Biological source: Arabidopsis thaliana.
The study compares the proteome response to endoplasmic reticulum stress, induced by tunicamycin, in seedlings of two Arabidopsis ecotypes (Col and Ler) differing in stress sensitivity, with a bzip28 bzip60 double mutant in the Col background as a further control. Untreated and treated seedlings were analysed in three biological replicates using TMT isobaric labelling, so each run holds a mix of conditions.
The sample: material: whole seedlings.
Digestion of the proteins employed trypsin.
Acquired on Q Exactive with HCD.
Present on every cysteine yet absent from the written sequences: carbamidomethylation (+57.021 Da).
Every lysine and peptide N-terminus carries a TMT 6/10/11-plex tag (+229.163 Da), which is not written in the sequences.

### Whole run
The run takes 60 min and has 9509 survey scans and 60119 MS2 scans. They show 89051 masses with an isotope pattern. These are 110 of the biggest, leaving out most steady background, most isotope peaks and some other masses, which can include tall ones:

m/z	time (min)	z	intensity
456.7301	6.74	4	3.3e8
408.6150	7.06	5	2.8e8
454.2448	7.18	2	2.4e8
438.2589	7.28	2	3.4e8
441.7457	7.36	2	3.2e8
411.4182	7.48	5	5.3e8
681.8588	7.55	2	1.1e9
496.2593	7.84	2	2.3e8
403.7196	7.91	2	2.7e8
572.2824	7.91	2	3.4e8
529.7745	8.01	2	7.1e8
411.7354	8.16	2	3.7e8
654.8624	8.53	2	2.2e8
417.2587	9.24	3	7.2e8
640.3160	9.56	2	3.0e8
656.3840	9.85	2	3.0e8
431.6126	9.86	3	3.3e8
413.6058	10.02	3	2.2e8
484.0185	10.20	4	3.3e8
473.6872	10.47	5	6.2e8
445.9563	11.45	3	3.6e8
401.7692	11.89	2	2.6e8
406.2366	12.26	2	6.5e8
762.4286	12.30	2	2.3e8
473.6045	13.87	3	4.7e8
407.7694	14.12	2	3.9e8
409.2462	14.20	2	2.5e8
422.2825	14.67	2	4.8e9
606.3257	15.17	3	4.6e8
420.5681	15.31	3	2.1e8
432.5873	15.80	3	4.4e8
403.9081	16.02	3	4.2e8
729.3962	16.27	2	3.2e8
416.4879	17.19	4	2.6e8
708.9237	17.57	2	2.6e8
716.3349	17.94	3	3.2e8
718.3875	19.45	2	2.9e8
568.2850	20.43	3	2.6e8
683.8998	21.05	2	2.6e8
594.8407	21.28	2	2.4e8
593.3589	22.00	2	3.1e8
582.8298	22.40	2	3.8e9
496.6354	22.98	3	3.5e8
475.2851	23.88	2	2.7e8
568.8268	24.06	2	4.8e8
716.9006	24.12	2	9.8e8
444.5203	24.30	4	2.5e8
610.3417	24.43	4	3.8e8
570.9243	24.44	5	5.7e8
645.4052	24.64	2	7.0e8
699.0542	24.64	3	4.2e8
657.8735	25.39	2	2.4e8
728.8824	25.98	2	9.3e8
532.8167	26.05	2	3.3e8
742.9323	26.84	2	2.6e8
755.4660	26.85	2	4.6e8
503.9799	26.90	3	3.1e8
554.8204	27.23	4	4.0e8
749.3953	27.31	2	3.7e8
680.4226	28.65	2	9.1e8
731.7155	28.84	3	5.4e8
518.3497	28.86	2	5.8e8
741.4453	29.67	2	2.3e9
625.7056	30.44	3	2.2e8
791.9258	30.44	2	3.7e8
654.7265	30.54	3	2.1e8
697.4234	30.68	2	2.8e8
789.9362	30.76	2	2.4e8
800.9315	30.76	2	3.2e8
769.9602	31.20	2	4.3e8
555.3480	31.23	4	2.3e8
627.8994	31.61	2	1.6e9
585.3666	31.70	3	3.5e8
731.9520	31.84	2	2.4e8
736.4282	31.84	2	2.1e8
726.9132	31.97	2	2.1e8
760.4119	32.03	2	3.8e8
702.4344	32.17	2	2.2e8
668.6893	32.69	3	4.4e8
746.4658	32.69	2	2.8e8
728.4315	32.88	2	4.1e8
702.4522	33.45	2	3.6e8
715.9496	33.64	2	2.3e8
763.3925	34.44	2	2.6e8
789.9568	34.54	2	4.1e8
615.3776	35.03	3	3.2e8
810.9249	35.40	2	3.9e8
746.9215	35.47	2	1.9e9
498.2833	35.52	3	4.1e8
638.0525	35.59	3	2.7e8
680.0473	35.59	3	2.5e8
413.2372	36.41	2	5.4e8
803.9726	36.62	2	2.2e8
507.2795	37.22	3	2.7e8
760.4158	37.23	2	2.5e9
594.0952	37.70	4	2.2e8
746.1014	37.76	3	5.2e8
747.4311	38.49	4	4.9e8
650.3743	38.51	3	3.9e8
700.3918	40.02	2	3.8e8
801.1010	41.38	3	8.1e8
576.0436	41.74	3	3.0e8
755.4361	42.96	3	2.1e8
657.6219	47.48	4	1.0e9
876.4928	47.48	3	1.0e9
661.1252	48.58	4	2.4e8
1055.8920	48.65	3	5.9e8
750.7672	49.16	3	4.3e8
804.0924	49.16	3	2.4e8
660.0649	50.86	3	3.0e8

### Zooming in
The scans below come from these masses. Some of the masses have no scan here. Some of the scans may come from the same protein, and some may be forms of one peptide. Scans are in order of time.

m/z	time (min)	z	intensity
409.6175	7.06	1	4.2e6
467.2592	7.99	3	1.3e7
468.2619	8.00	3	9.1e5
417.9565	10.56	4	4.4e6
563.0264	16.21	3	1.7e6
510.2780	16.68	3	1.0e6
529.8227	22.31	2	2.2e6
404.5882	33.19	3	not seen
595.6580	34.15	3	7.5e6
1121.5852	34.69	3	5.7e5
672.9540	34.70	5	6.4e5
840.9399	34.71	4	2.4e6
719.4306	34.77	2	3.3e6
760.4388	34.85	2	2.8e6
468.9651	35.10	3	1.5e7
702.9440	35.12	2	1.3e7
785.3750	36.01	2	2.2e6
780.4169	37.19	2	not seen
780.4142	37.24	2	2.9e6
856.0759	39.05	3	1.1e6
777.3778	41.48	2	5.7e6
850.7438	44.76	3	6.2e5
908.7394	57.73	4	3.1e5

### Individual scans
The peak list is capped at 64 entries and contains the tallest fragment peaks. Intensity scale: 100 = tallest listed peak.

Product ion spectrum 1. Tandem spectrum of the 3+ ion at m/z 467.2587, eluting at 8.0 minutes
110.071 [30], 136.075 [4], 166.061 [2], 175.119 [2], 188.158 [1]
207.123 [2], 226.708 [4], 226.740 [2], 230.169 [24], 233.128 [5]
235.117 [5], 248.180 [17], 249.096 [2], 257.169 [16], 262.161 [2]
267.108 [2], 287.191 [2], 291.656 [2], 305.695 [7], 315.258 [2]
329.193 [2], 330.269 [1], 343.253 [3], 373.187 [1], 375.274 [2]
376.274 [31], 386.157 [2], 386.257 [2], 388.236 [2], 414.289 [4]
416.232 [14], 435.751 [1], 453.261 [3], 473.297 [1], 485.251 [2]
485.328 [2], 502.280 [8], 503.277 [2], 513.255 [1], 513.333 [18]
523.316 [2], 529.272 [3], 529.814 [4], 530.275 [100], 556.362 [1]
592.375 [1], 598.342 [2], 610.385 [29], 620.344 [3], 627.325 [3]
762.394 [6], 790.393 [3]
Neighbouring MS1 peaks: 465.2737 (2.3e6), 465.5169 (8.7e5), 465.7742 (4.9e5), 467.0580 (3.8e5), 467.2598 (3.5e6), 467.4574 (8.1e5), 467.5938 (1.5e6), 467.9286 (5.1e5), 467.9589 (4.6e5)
Proposed peptide: GENPYPHK
Posterior probability: 0.99
Ions assigned: 376.274 y1 +K, 513.333 y2 +H, 257.169 y2 2+, 610.385 y3 +P, 305.695 y3 2+, 435.751 y5 2+ +PY, 287.191 b1 +G, 416.232 b2 +E, 530.275 b3 +N, 627.325 b4 +P, 790.393 b5 +Y, 592.375 y3-H2O, 388.236 a2, 502.280 a3, 762.394 a5, 207.123 int(PH-CO), 235.117 int(PH), 110.071 H immonium, 136.075 Y immonium, 230.169 tag ion, 503.277 a3 isotope

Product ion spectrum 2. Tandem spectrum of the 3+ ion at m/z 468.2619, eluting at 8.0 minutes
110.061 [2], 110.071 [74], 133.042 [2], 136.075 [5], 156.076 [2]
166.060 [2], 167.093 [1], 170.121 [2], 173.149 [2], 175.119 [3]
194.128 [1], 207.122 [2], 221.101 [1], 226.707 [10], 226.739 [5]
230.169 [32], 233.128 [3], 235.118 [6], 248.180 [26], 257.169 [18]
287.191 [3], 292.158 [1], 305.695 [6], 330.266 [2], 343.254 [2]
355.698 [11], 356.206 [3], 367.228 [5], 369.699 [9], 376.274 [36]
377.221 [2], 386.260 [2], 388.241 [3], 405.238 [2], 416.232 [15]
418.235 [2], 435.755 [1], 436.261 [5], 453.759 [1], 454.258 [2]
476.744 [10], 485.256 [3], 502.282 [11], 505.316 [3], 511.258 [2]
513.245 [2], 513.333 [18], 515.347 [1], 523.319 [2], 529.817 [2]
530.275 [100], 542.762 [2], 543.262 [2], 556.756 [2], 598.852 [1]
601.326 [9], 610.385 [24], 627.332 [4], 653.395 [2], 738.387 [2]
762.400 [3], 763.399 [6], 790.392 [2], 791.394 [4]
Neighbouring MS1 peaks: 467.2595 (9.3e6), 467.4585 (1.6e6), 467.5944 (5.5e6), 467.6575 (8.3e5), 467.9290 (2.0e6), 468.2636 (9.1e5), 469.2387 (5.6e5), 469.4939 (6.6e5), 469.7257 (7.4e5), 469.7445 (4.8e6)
Proposed peptide: GENPYPHK picked at isotope +3
Posterior probability: 0.99
Ions assigned: 376.274 y1 +K, 513.333 y2 +H, 257.169 y2 2+, 610.385 y3 +P, 305.695 y3 2+, 435.755 y5 2+ +PY, 287.191 b1 +G, 416.232 b2 +E, 530.275 b3 +N, 627.332 b4 +P, 790.392 b5 +Y, 513.245 b3-NH3, 388.241 a2, 502.282 a3, 762.400 a5, 207.122 int(PH-CO), 235.118 int(PH), 110.071 H immonium, 136.075 Y immonium, 230.169 tag ion, 436.261 y5 2+ isotope, 763.399 a5 isotope, 791.394 b5 isotope

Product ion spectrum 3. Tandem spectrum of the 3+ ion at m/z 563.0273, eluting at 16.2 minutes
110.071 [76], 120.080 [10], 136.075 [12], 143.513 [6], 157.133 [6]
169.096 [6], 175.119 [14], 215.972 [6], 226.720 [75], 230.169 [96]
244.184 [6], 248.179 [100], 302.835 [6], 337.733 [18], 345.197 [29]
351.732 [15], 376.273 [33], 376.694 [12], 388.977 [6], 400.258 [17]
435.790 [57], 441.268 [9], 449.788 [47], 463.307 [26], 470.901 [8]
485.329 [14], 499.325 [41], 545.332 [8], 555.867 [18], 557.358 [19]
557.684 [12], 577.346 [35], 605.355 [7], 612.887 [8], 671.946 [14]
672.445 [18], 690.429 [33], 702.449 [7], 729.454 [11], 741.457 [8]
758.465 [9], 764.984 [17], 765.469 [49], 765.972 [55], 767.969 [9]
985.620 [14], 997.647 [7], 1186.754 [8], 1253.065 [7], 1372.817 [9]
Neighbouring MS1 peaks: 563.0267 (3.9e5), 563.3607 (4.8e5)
Proposed peptide: DKPVVLNSK
Posterior probability: 0.99
Ions assigned: 376.273 y1 +K, 463.307 y2 +S, 577.346 y3 +N, 690.429 y4 +L, 985.620 y7 +PVV, 671.946 y8 2+ +K, 345.197 b1 +D, 702.449 b2 +K, 351.732 b2 2+, 400.258 b3 2+ +P, 449.788 b4 2+ +V, 997.647 b5 +V, 499.325 b5 2+, 555.867 b6 2+ +L, 612.887 b7 2+ +N, 435.790 y6-H2O 2+, 441.268 b4-NH3 2+, 557.358 p-NH3 3+, 230.169 tag ion, 557.684 p-NH3 3+ isotope, 672.445 y8 2+ isotope

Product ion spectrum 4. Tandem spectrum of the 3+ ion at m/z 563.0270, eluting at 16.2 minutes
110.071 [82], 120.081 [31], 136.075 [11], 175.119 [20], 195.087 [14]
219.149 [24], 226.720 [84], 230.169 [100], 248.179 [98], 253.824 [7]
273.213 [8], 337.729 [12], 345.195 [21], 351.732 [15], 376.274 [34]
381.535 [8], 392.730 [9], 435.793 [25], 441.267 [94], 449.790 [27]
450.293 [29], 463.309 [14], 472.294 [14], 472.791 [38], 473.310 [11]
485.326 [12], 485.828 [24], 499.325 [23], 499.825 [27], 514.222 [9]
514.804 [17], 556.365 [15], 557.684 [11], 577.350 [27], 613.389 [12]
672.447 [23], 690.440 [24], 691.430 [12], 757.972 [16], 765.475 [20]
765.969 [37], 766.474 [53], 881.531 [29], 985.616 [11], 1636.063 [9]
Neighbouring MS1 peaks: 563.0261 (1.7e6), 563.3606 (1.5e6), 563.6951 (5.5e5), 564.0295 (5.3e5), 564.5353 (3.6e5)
The same precursor as scan 3 and at about the same time. Recurring here: scan 3's b2 2+, b4 2+, b5 2+, y1, y2, y3, y4 and y7.
Proposed peptide: DKPVVLNSK
Posterior probability: 0.99
Ions assigned: 376.274 y1 +K, 463.309 y2 +S, 577.350 y3 +N, 690.440 y4 +L, 985.616 y7 +PVV, 345.195 b1 +D, 351.732 b2 2+ +K, 449.790 b4 2+ +PV, 499.325 b5 2+ +V, 435.793 y6-H2O 2+, 881.531 b4-NH3, 441.267 b4-NH3 2+, 230.169 tag ion, 450.293 b4 2+ isotope, 499.825 b5 2+ isotope

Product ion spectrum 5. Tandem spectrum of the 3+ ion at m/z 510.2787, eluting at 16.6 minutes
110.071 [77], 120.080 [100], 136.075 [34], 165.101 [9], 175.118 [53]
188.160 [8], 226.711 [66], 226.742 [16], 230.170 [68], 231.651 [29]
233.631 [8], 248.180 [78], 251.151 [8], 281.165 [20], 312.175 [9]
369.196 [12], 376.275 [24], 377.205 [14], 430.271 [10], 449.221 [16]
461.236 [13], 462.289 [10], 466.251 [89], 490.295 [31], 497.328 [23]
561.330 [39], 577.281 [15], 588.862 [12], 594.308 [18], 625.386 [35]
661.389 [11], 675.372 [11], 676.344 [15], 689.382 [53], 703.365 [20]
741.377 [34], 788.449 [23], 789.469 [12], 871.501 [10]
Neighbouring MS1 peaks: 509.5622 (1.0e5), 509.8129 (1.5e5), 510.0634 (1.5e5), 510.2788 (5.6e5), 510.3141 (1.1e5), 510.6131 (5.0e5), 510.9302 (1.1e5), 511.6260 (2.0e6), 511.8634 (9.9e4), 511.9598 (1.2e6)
Proposed peptide: M[+15.9949]IAQVFQPGHR
Posterior probability: 0.99
Ions assigned: 175.118 y1 +R, 312.175 y2 +H, 369.196 y3 +G, 466.251 y4 +P, 233.631 y4 2+, 594.308 y5 +Q, 741.377 y6 +F, 377.205 b1 +M[+15.9949], 561.330 b3 +IA, 689.382 b4 +Q, 788.449 b5 +V, 449.221 y4-NH3, 577.281 y5-NH3, 497.328 b3-CH4SO, 625.386 b4-CH4SO, 462.289 a2, 661.389 a4, 110.071 H immonium, 120.080 F immonium, 230.170 tag ion

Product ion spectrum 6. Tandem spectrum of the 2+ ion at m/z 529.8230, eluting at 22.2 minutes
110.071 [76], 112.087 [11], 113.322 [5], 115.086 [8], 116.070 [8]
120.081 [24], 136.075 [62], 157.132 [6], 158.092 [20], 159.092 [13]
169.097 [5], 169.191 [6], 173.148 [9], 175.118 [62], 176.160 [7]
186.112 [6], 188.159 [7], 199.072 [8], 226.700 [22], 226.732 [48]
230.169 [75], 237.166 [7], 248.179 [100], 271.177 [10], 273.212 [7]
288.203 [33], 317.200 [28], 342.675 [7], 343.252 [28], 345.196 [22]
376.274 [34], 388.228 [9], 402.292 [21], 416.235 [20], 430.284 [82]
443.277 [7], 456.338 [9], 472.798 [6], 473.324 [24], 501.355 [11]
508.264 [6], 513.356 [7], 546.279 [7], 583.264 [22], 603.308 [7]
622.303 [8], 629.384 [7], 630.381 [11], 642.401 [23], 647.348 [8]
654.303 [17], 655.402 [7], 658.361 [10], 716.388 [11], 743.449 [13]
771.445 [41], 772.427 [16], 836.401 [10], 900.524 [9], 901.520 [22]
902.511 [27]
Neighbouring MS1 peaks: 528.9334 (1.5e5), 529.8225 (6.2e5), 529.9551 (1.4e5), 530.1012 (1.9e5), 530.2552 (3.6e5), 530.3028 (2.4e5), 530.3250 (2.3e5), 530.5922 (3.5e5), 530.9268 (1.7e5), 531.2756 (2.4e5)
Proposed peptide: LLGEELR
Posterior probability: 0.90
Ions assigned: 175.118 y1 +R, 288.203 y2 +L, 546.279 y4 +EE, 603.308 y5 +G, 716.388 y6 +L, 343.252 b1 +L, 456.338 b2 +L, 513.356 b3 +G, 642.401 b4 +E, 771.445 b5 +E, 158.092 y1-NH3, 271.177 y2-NH3, 743.449 a5, 112.087 R-NH3 immonium, 230.169 tag ion

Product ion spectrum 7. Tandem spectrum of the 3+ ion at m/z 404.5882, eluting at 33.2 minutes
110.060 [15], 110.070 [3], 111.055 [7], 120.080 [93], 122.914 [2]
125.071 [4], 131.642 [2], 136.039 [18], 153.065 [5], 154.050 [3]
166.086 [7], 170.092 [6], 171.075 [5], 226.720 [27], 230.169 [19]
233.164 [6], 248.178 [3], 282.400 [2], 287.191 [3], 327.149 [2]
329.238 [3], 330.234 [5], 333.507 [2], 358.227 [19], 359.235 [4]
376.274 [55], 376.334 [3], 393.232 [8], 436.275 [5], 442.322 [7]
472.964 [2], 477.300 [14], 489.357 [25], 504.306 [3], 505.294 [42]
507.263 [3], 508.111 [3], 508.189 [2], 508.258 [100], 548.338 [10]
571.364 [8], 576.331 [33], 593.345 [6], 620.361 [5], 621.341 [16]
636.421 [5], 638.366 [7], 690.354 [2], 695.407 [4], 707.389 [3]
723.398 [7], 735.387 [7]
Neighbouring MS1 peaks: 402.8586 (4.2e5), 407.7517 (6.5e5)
Proposed peptide: GAFAFIK
Posterior probability: 0.99
Ions assigned: 376.274 y1 +K, 489.357 y2 +I, 636.421 y3 +F, 287.191 b1 +G, 358.227 b2 +A, 505.294 b3 +F, 576.331 b4 +A, 723.398 b5 +F, 330.234 a2, 477.300 a3, 548.338 a4, 695.407 a5, 120.080 F immonium, 230.169 tag ion, 359.235 b2 isotope

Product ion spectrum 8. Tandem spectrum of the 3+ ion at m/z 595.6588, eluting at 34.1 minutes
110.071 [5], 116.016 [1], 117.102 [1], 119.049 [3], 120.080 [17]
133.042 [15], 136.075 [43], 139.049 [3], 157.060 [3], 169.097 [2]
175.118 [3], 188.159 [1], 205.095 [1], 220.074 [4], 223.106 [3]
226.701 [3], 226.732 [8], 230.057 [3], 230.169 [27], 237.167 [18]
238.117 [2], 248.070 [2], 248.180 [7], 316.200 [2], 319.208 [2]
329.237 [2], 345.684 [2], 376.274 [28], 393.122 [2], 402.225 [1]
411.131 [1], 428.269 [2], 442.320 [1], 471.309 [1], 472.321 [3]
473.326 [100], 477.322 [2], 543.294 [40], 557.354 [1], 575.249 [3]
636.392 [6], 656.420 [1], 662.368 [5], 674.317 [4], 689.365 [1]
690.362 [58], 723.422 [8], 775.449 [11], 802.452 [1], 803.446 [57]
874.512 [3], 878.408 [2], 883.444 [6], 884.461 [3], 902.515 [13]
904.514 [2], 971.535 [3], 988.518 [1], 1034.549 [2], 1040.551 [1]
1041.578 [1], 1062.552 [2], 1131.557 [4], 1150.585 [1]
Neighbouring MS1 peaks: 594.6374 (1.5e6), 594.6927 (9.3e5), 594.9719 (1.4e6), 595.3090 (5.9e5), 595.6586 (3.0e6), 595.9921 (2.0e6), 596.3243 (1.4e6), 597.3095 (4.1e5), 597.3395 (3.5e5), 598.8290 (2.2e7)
Proposed peptide: PTDFLVCSYPK
Posterior probability: 0.99
Ions assigned: 376.274 y1 +K, 473.326 y2 +P, 237.167 y2 2+, 636.392 y3 +Y, 723.422 y4 +S, 883.444 y5 +C, 428.269 b2 +PT, 543.294 b3 +D, 690.362 b4 +F, 803.446 b5 +L, 902.515 b6 +V, 1062.552 b7 +C, 1131.557 b8-H2O, 662.368 a4, 775.449 a5, 874.512 a6, 1034.549 a7, 220.074 int(CS-CO), 230.057 int(CS-H2O), 248.070 int(CS), 393.122 int(CSY-H2O), 411.131 int(CSY), 120.080 F immonium, 133.042 C(cam) immonium, 136.075 Y immonium, 230.169 tag ion, 884.461 y5 isotope

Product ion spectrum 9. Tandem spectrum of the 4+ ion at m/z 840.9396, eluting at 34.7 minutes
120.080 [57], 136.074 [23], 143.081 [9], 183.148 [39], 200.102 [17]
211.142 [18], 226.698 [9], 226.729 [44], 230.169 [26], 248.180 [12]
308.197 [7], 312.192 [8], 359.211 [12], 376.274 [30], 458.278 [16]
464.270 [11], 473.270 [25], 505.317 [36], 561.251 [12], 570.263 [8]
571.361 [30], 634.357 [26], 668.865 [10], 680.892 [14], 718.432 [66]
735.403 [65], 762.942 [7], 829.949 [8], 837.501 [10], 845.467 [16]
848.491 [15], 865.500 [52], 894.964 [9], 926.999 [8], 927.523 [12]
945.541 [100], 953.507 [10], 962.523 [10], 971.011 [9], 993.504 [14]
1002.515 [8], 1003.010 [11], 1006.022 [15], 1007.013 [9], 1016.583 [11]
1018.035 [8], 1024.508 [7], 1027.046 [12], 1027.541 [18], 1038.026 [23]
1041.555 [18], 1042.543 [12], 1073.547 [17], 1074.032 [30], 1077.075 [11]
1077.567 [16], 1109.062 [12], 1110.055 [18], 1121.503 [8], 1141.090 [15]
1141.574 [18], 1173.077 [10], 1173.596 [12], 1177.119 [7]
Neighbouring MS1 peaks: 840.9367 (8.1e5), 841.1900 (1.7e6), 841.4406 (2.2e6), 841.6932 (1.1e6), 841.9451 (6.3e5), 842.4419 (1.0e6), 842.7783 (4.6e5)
Proposed peptide: EVLFFPAM[+15.9949]RPPQEESAAAQAPLTEEK
Posterior probability: 0.99
Ions assigned: 376.274 y1 +K, 505.317 y2 +E, 634.357 y3 +E, 735.403 y4 +T, 848.491 y5 +L, 945.541 y6 +P, 473.270 y6 2+, 1016.583 y7 +A, 359.211 b1 +E, 458.278 b2 +V, 571.361 b3 +L, 718.432 b4 +F, 865.500 b5 +F, 668.865 b9 2+, 829.949 b12 2+ +PPQ, 1002.515 b15 2+ +EES, 1038.026 b16 2+ +A, 1073.547 b17 2+ +A, 1109.062 b18 2+ +A, 1173.077 b19 2+ +Q, 927.523 y6-H2O, 464.270 y6-H2O 2+, 993.504 b15-H2O 2+, 837.501 a5, 143.081 int(AA), 183.148 int(PL-CO), 200.102 int(AQ), 211.142 int(PL), 312.192 int(PLT), 120.080 F immonium, 230.169 tag ion, 1003.010 b15 2+ isotope, 1074.032 b17 2+ isotope, 1173.596 b19 2+ isotope

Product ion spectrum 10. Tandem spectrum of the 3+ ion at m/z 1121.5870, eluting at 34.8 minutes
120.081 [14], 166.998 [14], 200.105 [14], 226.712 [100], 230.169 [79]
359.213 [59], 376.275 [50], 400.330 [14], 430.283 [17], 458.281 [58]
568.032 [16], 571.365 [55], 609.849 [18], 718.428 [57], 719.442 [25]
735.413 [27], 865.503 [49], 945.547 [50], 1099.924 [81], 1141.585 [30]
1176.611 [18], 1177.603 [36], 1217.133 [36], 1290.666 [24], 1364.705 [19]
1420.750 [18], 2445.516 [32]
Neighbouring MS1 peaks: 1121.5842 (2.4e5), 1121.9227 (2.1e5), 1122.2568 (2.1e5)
Proposed peptide: EVLFFPAM[+15.9949]RPPQEESAAAQAPLTEEK picked at isotope +2
Posterior probability: 0.85
Also possible: something else (0.15)
Ions assigned: 376.275 y1 +K, 735.413 y4 +TEE, 945.547 y6 +PL, 359.213 b1 +E, 458.281 b2 +V, 571.365 b3 +L, 718.428 b4 +F, 865.503 b5 +F, 430.283 a2, 200.105 int(AQ), 120.081 F immonium, 230.169 tag ion, 719.442 b4 isotope

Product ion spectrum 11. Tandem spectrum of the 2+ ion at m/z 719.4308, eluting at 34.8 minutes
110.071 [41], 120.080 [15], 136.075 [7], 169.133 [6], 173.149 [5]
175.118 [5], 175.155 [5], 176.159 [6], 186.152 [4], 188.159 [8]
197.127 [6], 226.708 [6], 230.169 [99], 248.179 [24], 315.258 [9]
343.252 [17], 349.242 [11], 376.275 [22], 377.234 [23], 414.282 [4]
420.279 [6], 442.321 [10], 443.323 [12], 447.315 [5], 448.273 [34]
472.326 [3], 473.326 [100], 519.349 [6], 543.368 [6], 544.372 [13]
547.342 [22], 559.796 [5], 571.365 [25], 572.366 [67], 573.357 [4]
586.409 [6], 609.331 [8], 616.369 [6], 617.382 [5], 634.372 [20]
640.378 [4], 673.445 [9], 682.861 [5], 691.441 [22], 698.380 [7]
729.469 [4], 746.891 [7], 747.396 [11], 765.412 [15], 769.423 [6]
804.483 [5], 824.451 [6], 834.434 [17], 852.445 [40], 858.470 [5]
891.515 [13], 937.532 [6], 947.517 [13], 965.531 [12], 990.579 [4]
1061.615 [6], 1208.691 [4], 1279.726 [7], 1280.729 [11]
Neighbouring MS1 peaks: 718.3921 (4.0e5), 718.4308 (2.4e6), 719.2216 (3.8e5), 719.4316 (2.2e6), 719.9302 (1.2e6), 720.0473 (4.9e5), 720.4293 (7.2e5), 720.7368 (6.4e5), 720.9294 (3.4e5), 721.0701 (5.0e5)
Proposed peptide: FAVSMSIPK
Posterior probability: 0.99
Ions assigned: 376.275 y1 +K, 473.326 y2 +P, 586.409 y3 +I, 673.445 y4 +S, 804.483 y5 +M, 891.515 y6 +S, 990.579 y7 +V, 1061.615 y8 +A, 377.234 b1 +F, 448.273 b2 +A, 547.342 b3 +V, 634.372 b4 +S, 765.412 b5 +M, 852.445 b6 +S, 965.531 b7 +I, 616.369 b4-H2O, 747.396 b5-H2O, 834.434 b6-H2O, 947.517 b7-H2O, 349.242 a1, 420.279 a2, 519.349 a3, 824.451 a6, 937.532 a7, 120.080 F immonium, 230.169 tag ion, 617.382 b4-H2O isotope

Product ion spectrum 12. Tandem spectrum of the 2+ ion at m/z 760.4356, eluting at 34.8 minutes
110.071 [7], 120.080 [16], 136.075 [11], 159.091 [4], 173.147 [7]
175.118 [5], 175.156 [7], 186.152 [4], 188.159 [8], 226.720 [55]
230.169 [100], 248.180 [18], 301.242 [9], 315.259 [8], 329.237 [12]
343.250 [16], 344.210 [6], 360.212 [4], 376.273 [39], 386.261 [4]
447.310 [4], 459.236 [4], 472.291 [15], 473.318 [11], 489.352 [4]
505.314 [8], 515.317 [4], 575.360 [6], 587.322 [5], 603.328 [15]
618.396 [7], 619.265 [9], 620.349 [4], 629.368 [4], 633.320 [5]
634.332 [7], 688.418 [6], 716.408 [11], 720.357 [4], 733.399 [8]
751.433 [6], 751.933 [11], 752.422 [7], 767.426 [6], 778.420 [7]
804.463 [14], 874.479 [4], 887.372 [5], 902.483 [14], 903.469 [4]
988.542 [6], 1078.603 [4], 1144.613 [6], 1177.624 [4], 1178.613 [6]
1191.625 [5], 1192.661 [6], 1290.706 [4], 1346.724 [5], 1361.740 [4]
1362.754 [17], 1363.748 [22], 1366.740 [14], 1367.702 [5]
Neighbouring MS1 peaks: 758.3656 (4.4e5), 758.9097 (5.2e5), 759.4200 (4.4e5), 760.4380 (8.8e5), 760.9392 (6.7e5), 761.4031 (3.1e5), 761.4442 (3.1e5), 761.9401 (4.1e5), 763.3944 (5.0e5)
Proposed peptide: IEMIGELEK
Posterior probability: 0.90
Ions assigned: 376.273 y1 +K, 505.314 y2 +E, 618.396 y3 +L, 804.463 y5 +GE, 1177.624 y8 +EMI, 343.250 b1 +I, 472.291 b2 +E, 603.328 b3 +M, 716.408 b4 +I, 902.483 b6 +GE, 1144.613 b8 +LE, 315.259 a1, 688.418 a4, 874.479 a6, 751.433 p-H2O 2+, 751.933 p-NH3 2+, 230.169 tag ion, 752.422 p-NH3 2+ isotope

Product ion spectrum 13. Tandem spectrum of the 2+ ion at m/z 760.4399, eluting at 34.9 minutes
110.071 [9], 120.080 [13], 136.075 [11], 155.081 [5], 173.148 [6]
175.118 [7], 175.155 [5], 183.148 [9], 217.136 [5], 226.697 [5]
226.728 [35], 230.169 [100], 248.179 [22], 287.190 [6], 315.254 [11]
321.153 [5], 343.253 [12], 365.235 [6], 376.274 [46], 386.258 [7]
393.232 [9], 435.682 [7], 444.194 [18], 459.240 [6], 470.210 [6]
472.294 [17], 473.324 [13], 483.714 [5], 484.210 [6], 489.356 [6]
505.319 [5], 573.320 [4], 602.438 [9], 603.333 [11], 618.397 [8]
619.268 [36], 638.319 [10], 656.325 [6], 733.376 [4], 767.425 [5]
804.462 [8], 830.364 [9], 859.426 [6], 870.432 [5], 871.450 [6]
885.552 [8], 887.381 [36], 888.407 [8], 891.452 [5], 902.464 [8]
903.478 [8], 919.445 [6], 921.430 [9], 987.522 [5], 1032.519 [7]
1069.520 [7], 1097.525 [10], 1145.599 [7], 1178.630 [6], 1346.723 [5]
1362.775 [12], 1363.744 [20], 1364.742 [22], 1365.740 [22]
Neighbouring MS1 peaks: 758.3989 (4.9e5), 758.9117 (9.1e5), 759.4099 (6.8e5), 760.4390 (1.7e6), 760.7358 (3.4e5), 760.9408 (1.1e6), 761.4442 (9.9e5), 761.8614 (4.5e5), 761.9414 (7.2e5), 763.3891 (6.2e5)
The same precursor as scan 12 and at about the same time. Shared peaks include scan 12's b1, b2, b3, y1, y2, y3 and y5.
Proposed peptide: IEMIGELEK
Posterior probability: 0.99
Ions assigned: 376.274 y1 +K, 505.319 y2 +E, 618.397 y3 +L, 804.462 y5 +GE, 343.253 b1 +I, 472.294 b2 +E, 603.333 b3 +M, 315.254 a1, 230.169 tag ion

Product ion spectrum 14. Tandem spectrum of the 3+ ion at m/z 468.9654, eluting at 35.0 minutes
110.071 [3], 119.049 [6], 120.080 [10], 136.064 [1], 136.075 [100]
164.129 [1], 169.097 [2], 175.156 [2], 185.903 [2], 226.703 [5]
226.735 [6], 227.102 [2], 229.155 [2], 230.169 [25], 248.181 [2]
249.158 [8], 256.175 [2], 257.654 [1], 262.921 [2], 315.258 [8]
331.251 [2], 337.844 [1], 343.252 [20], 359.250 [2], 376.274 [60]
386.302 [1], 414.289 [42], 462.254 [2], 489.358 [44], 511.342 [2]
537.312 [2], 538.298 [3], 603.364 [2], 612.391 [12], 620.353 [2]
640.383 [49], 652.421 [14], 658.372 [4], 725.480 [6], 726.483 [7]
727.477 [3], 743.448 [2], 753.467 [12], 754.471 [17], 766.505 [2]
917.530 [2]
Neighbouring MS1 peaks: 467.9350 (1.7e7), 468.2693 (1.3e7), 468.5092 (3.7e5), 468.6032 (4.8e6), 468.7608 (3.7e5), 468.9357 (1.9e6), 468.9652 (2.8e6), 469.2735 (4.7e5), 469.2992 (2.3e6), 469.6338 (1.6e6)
Proposed peptide: IAPELYLK
Posterior probability: 0.99
Ions assigned: 376.274 y1 +K, 489.358 y2 +L, 652.421 y3 +Y, 343.252 b1 +I, 414.289 b2 +A, 511.342 b3 +P, 640.383 b4 +E, 753.467 b5 +L, 359.250 y1-NH3, 315.258 a1, 612.391 a4, 725.480 a5, 169.097 int(AP), 227.102 int(PE), 136.075 Y immonium, 230.169 tag ion

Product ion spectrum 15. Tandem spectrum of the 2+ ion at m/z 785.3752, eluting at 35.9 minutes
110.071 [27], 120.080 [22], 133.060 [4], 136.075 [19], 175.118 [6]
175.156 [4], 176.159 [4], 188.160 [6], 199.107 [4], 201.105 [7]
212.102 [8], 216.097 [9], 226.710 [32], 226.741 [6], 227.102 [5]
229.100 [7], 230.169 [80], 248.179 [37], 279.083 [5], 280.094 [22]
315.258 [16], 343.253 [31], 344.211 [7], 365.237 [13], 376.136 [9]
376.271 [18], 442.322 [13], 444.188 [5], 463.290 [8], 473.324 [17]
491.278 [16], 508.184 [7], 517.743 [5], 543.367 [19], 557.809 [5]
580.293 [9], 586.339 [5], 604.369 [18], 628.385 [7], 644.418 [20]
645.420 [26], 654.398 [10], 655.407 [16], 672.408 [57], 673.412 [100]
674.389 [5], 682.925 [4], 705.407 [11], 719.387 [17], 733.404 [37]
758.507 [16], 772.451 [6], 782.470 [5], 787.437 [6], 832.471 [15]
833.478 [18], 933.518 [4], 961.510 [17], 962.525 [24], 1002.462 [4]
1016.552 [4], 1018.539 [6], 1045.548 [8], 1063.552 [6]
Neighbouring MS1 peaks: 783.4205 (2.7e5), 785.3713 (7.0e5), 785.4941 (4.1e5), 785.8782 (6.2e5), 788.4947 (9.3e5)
Proposed peptide: NFLEVETPMM[+15.9949]N
Posterior probability: 0.95
Ions assigned: 133.060 y1 +N, 280.094 y2 +M[+15.9949], 508.184 y4 +PM, 344.211 b1 +N, 491.278 b2 +F, 733.404 b4 +LE, 832.471 b5 +V, 961.510 b6 +E, 216.097 y2-CH4SO, 444.188 y4-CH4SO, 705.407 a4, 933.518 a6, 120.080 F immonium, 230.169 tag ion

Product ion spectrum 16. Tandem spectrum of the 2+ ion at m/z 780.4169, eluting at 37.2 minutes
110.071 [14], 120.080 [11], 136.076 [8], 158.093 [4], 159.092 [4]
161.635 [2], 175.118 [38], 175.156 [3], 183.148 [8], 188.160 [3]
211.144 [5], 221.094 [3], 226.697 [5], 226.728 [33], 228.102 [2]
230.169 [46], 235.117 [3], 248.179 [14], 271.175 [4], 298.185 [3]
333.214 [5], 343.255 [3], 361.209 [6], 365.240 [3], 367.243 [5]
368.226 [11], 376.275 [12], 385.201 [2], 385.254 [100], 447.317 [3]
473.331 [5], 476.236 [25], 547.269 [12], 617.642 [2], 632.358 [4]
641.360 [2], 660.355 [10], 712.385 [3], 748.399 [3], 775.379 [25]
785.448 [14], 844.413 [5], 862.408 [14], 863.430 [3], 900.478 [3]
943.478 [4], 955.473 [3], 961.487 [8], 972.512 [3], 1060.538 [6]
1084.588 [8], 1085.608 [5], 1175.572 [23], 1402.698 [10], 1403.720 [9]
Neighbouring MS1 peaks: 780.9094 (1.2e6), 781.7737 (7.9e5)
Proposed peptide: MDAIDSVVDPLR
Posterior probability: 0.99
Ions assigned: 175.118 y1 +R, 385.254 y3 +PL, 785.448 y7, 900.478 y8 +D, 1084.588 y10 +AI, 361.209 b1 +M, 476.236 b2 +D, 547.269 b3 +A, 660.355 b4 +I, 775.379 b5 +D, 862.408 b6 +S, 961.487 b7 +V, 1060.538 b8 +V, 1175.572 b9 +D, 158.093 y1-NH3, 271.175 y2-NH3, 367.243 y3-H2O, 368.226 y3-NH3, 844.413 b6-H2O, 943.478 b7-H2O, 333.214 a1, 632.358 a4, 183.148 int(PL-CO), 211.144 int(PL), 230.169 tag ion, 1085.608 y10 isotope

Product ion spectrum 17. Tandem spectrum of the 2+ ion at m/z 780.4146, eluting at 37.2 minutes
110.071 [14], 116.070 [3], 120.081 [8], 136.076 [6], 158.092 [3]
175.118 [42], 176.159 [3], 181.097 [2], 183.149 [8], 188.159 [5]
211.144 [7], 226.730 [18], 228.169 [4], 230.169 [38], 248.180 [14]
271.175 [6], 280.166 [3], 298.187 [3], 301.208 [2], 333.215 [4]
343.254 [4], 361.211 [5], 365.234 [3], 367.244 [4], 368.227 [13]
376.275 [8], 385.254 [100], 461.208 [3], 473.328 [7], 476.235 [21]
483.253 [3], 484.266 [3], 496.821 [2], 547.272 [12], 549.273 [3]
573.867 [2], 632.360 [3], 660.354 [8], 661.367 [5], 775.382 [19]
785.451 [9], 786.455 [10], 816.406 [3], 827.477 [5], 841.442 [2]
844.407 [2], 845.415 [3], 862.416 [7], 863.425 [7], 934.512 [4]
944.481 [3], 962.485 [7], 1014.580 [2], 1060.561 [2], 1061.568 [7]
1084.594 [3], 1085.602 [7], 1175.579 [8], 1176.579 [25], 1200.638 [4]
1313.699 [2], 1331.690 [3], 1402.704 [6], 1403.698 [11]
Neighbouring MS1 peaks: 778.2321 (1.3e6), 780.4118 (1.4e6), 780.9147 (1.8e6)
Same precursor as scan 16 and at about the same time. Recurring here: scan 16's b5, b6, b8, b9, y1, y3, y7 and y10.
Proposed peptide: MDAIDSVVDPLR
Posterior probability: 0.99
Ions assigned: 175.118 y1 +R, 385.254 y3 +PL, 785.451 y7, 1084.594 y10 +AID, 361.211 b1 +M, 476.235 b2 +D, 547.272 b3 +A, 660.354 b4 +I, 775.382 b5 +D, 862.416 b6 +S, 1060.561 b8 +VV, 1175.579 b9 +D, 158.092 y1-NH3, 271.175 y2-NH3, 367.244 y3-H2O, 368.227 y3-NH3, 483.253 y4-NH3, 844.407 b6-H2O, 333.215 a1, 632.360 a4, 183.149 int(PL-CO), 211.144 int(PL), 230.169 tag ion, 661.367 b4 isotope, 863.425 b6 isotope

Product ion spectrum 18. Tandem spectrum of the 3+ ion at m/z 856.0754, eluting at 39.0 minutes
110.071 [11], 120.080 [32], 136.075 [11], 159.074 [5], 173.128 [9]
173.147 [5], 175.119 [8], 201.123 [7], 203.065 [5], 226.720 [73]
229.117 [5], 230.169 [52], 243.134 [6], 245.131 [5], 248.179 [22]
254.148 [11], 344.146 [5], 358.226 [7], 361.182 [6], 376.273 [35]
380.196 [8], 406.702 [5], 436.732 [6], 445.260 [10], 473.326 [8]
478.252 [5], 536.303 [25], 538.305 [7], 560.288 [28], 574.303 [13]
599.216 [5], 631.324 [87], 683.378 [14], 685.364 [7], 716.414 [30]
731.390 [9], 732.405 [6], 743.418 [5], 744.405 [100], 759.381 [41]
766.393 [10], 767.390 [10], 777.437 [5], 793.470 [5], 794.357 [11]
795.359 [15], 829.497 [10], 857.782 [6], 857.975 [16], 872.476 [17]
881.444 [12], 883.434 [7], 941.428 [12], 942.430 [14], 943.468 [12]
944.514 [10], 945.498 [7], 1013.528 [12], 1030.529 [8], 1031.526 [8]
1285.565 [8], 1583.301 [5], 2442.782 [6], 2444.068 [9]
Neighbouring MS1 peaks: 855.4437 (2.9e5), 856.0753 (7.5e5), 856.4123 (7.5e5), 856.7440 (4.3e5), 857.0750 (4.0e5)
Proposed peptide: SQEGQLASLEDSFDM[+15.9949]FCK
Posterior probability: 0.99
Ions assigned: 376.273 y1 +K, 536.303 y2 +C, 683.378 y3 +F, 445.260 b2 +SQ, 574.303 b3 +E, 631.324 b4 +G, 759.381 b5 +Q, 872.476 b6 +L, 1030.529 b8 +AS, 881.444 y5-CH4SO, 1013.528 b8-NH3, 731.390 a5, 120.080 F immonium, 230.169 tag ion, 732.405 a5 isotope, 1031.526 b8 isotope

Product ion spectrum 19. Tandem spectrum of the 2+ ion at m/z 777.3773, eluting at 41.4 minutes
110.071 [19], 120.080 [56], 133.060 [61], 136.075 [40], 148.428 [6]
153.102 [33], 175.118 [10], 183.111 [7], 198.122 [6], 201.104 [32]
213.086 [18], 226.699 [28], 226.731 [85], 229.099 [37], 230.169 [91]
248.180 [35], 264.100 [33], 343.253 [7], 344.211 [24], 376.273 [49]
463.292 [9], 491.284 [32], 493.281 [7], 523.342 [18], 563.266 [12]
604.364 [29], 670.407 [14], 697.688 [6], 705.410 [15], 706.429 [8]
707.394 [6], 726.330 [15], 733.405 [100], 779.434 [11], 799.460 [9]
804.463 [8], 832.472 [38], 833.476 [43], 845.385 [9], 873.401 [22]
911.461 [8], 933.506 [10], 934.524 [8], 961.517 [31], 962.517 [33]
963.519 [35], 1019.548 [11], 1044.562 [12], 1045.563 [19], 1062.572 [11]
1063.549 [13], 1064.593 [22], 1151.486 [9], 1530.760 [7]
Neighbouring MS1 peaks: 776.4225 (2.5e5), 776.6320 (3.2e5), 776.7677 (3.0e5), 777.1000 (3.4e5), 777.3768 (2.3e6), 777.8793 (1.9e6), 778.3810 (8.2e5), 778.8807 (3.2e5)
Against scan 15, this peptide measures about 16.00 Da lighter. The peaks in common include scan 15's b1, b2, b4, b5, b6 and y1. Moved by the same mass: scan 15's y2 to 264.100.
Proposed peptide: NFLEVETPMMN
Posterior probability: 0.99
Ions assigned: 133.060 y1 +N, 264.100 y2 +M, 344.211 b1 +N, 491.284 b2 +F, 604.364 b3 +L, 733.405 b4 +E, 832.472 b5 +V, 961.517 b6 +E, 705.410 a4, 120.080 F immonium, 230.169 tag ion, 962.517 b6 isotope, 963.519 b6 2nd isotope

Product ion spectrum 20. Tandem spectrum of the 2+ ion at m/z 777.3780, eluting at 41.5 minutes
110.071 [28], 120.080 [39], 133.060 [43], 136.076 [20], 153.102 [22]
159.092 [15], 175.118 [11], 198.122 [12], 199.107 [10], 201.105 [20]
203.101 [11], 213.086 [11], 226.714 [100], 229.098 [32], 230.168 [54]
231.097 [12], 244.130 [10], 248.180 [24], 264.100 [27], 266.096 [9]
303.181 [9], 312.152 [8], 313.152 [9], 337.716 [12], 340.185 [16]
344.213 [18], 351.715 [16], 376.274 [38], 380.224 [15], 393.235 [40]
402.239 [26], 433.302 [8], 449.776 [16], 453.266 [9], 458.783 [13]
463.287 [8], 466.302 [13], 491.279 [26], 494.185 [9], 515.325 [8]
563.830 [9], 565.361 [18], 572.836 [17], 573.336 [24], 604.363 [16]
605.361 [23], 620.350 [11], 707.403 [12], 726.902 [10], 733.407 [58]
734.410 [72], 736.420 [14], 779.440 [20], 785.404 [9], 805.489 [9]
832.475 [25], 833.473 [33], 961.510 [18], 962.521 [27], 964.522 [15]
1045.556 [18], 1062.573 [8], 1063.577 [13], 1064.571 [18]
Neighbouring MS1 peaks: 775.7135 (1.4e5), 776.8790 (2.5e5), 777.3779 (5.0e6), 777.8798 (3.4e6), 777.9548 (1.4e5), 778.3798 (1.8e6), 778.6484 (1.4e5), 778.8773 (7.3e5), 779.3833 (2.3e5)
The same precursor as scan 19 and at about the same time. Recurring here: scan 19's b1, b2, b3, b4, b5, b6, y1 and y2.
Proposed peptide: NFLEVETPMMN
Posterior probability: 0.99
Ions assigned: 133.060 y1 +N, 264.100 y2 +M, 344.213 b1 +N, 491.279 b2 +F, 604.363 b3 +L, 733.407 b4 +E, 832.475 b5 +V, 961.510 b6 +E, 1062.573 b7 +T, 463.287 a2, 120.080 F immonium, 230.168 tag ion

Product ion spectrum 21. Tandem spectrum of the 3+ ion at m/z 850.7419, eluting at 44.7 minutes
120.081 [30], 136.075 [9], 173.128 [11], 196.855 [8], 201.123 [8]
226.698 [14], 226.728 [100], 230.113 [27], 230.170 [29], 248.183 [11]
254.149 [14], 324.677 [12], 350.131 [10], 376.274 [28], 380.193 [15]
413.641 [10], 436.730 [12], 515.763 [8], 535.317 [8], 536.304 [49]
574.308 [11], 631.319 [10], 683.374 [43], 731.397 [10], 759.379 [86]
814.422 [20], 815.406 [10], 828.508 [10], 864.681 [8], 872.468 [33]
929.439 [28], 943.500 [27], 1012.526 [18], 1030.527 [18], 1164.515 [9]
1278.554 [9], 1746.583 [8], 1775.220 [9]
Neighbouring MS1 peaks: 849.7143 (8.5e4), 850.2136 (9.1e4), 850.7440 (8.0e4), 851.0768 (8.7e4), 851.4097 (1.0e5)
Relative to scan 18, the neutral mass is about 16.00 Da lighter. Recurring here: that scan's b3, b4, b5, b6, b8, y1, y2 and y3.
Proposed peptide: SQEGQLASLEDSFDMFCK
Posterior probability: 0.99
Ions assigned: 376.274 y1 +K, 536.304 y2 +C, 683.374 y3 +F, 814.422 y4 +M, 929.439 y5 +D, 1278.554 y8 +DSF, 574.308 b3 +SQE, 631.319 b4 +G, 759.379 b5 +Q, 872.468 b6 +L, 943.500 b7 +A, 1030.527 b8 +S, 1012.526 b8-H2O, 173.128 int(SL-CO), 201.123 int(SL), 350.131 int(DSF), 120.081 F immonium, 230.170 tag ion

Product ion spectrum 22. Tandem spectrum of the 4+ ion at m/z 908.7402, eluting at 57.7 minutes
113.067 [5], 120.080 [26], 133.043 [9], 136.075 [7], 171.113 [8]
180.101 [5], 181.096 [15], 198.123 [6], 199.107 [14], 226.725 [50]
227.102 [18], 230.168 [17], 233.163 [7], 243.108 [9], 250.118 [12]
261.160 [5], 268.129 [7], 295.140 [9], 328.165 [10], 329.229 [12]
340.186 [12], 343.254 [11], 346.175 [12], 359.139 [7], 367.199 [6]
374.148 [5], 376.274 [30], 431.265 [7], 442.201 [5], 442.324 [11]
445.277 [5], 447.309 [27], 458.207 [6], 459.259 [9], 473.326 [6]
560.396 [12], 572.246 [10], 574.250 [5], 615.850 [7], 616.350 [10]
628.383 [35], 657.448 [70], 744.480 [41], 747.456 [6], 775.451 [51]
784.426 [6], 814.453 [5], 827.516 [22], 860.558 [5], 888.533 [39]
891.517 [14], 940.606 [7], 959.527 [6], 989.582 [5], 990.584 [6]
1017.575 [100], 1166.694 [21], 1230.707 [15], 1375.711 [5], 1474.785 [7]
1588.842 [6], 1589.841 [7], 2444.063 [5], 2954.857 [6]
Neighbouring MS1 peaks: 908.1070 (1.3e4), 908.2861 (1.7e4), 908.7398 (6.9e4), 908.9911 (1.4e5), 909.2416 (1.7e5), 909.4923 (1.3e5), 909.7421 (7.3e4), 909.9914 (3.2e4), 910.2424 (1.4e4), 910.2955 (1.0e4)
Proposed peptide: LVGEFLEPTCVNPTFIINQPEIM[+15.9949]SPLAK
Posterior probability: 0.99
Ions assigned: 376.274 y1 +K, 447.309 y2 +A, 560.396 y3 +L, 657.448 y4 +P, 329.229 y4 2+, 744.480 y5 +S, 891.517 y6 +M[+15.9949], 1230.707 y9 +PEI, 615.850 y9 2+, 343.254 b1 +L, 442.324 b2 +V, 628.383 b4 +GE, 775.451 b5 +F, 888.533 b6 +L, 1017.575 b7 +E, 1375.711 b10 +PTC, 1474.785 b11 +V, 1588.842 b12 +N, 827.516 y6-CH4SO, 940.606 y7-CH4SO, 1166.694 y9-CH4SO, 784.426 y12-H2O 2+, 747.456 a5, 989.582 a7, 171.113 int(PT-CO), 181.096 int(PT-H2O), 199.107 int(PT), 227.102 int(EP), 233.163 int(FL-CO), 243.108 int(NQ), 261.160 int(FL), 328.165 int(PTF-H2O), 340.186 int(LEP), 346.175 int(PTF), 359.139 int(PTC), 374.148 int(CVN), 458.207 int(PTCV), 459.259 int(PTFI), 572.246 int(PTCVN), 574.250 int(PEIM[+15.9949]S), 120.080 F immonium, 133.043 C(cam) immonium, 230.168 tag ion, 616.350 y9 2+ isotope, 990.584 a7 isotope, 1589.841 b12 isotope

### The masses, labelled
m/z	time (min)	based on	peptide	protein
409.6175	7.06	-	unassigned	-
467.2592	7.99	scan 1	GENPYPHK	At3g11710
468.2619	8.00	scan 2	GENPYPHK picked at isotope +3	At3g11710
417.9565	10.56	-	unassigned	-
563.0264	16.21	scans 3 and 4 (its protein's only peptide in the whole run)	DKPVVLNSK	ECR (rests on one peptide)
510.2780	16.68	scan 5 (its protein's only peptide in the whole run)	M[+15.9949]IAQVFQPGHR	PP2A regulatory subunit TAP46 (A0A178UDQ6) (rests on one peptide)
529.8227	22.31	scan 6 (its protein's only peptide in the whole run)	LLGEELR	At4g19530 (rests on one peptide)
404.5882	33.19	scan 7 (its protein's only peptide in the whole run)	GAFAFIK	RTNLB3 (rests on one peptide)
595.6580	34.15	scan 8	PTDFLVCSYPK	SOT16
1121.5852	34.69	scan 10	EVLFFPAM[+15.9949]RPPQEESAAAQAPLTEEK picked at isotope +2	At3g11710
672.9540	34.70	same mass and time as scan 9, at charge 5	EVLFFPAM[+15.9949]RPPQEESAAAQAPLTEEK	At3g11710
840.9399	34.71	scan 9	EVLFFPAM[+15.9949]RPPQEESAAAQAPLTEEK	At3g11710
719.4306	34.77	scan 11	FAVSMSIPK	At3g11710
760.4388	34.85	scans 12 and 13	IEMIGELEK	At3g11710
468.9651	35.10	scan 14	IAPELYLK	At3g11710
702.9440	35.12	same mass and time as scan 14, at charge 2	IAPELYLK	At3g11710
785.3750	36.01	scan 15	NFLEVETPMM[+15.9949]N	At3g11710
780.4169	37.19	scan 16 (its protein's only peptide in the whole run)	MDAIDSVVDPLR	SEC61G1 (rests on one peptide)
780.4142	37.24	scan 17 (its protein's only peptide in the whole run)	MDAIDSVVDPLR	SEC61G1 (rests on one peptide)
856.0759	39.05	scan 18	SQEGQLASLEDSFDM[+15.9949]FCK	SOT16
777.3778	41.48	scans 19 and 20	NFLEVETPMMN	At3g11710
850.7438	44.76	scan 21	SQEGQLASLEDSFDMFCK	SOT16
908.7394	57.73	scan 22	LVGEFLEPTCVNPTFIINQPEIM[+15.9949]SPLAK	At3g11710

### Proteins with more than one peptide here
- Scans 1, 2, 9, 10, 11, 12, 13, 14, 15, 19, 20 and 22: 7 peptides of Lysine--tRNA ligase, cytoplasmic (At3g11710, Q9ZPI1). These scans cover residues 105-121, 298-308, 334-341, 430-438, 481-508 and 600-625 of its 626 residues.
- Scans 8, 18 and 21: 2 peptides of Cytosolic sulfotransferase 16 (SOT16, Q9C9D0). These scans cover residues 71-81 and 183-200 of its 338 residues.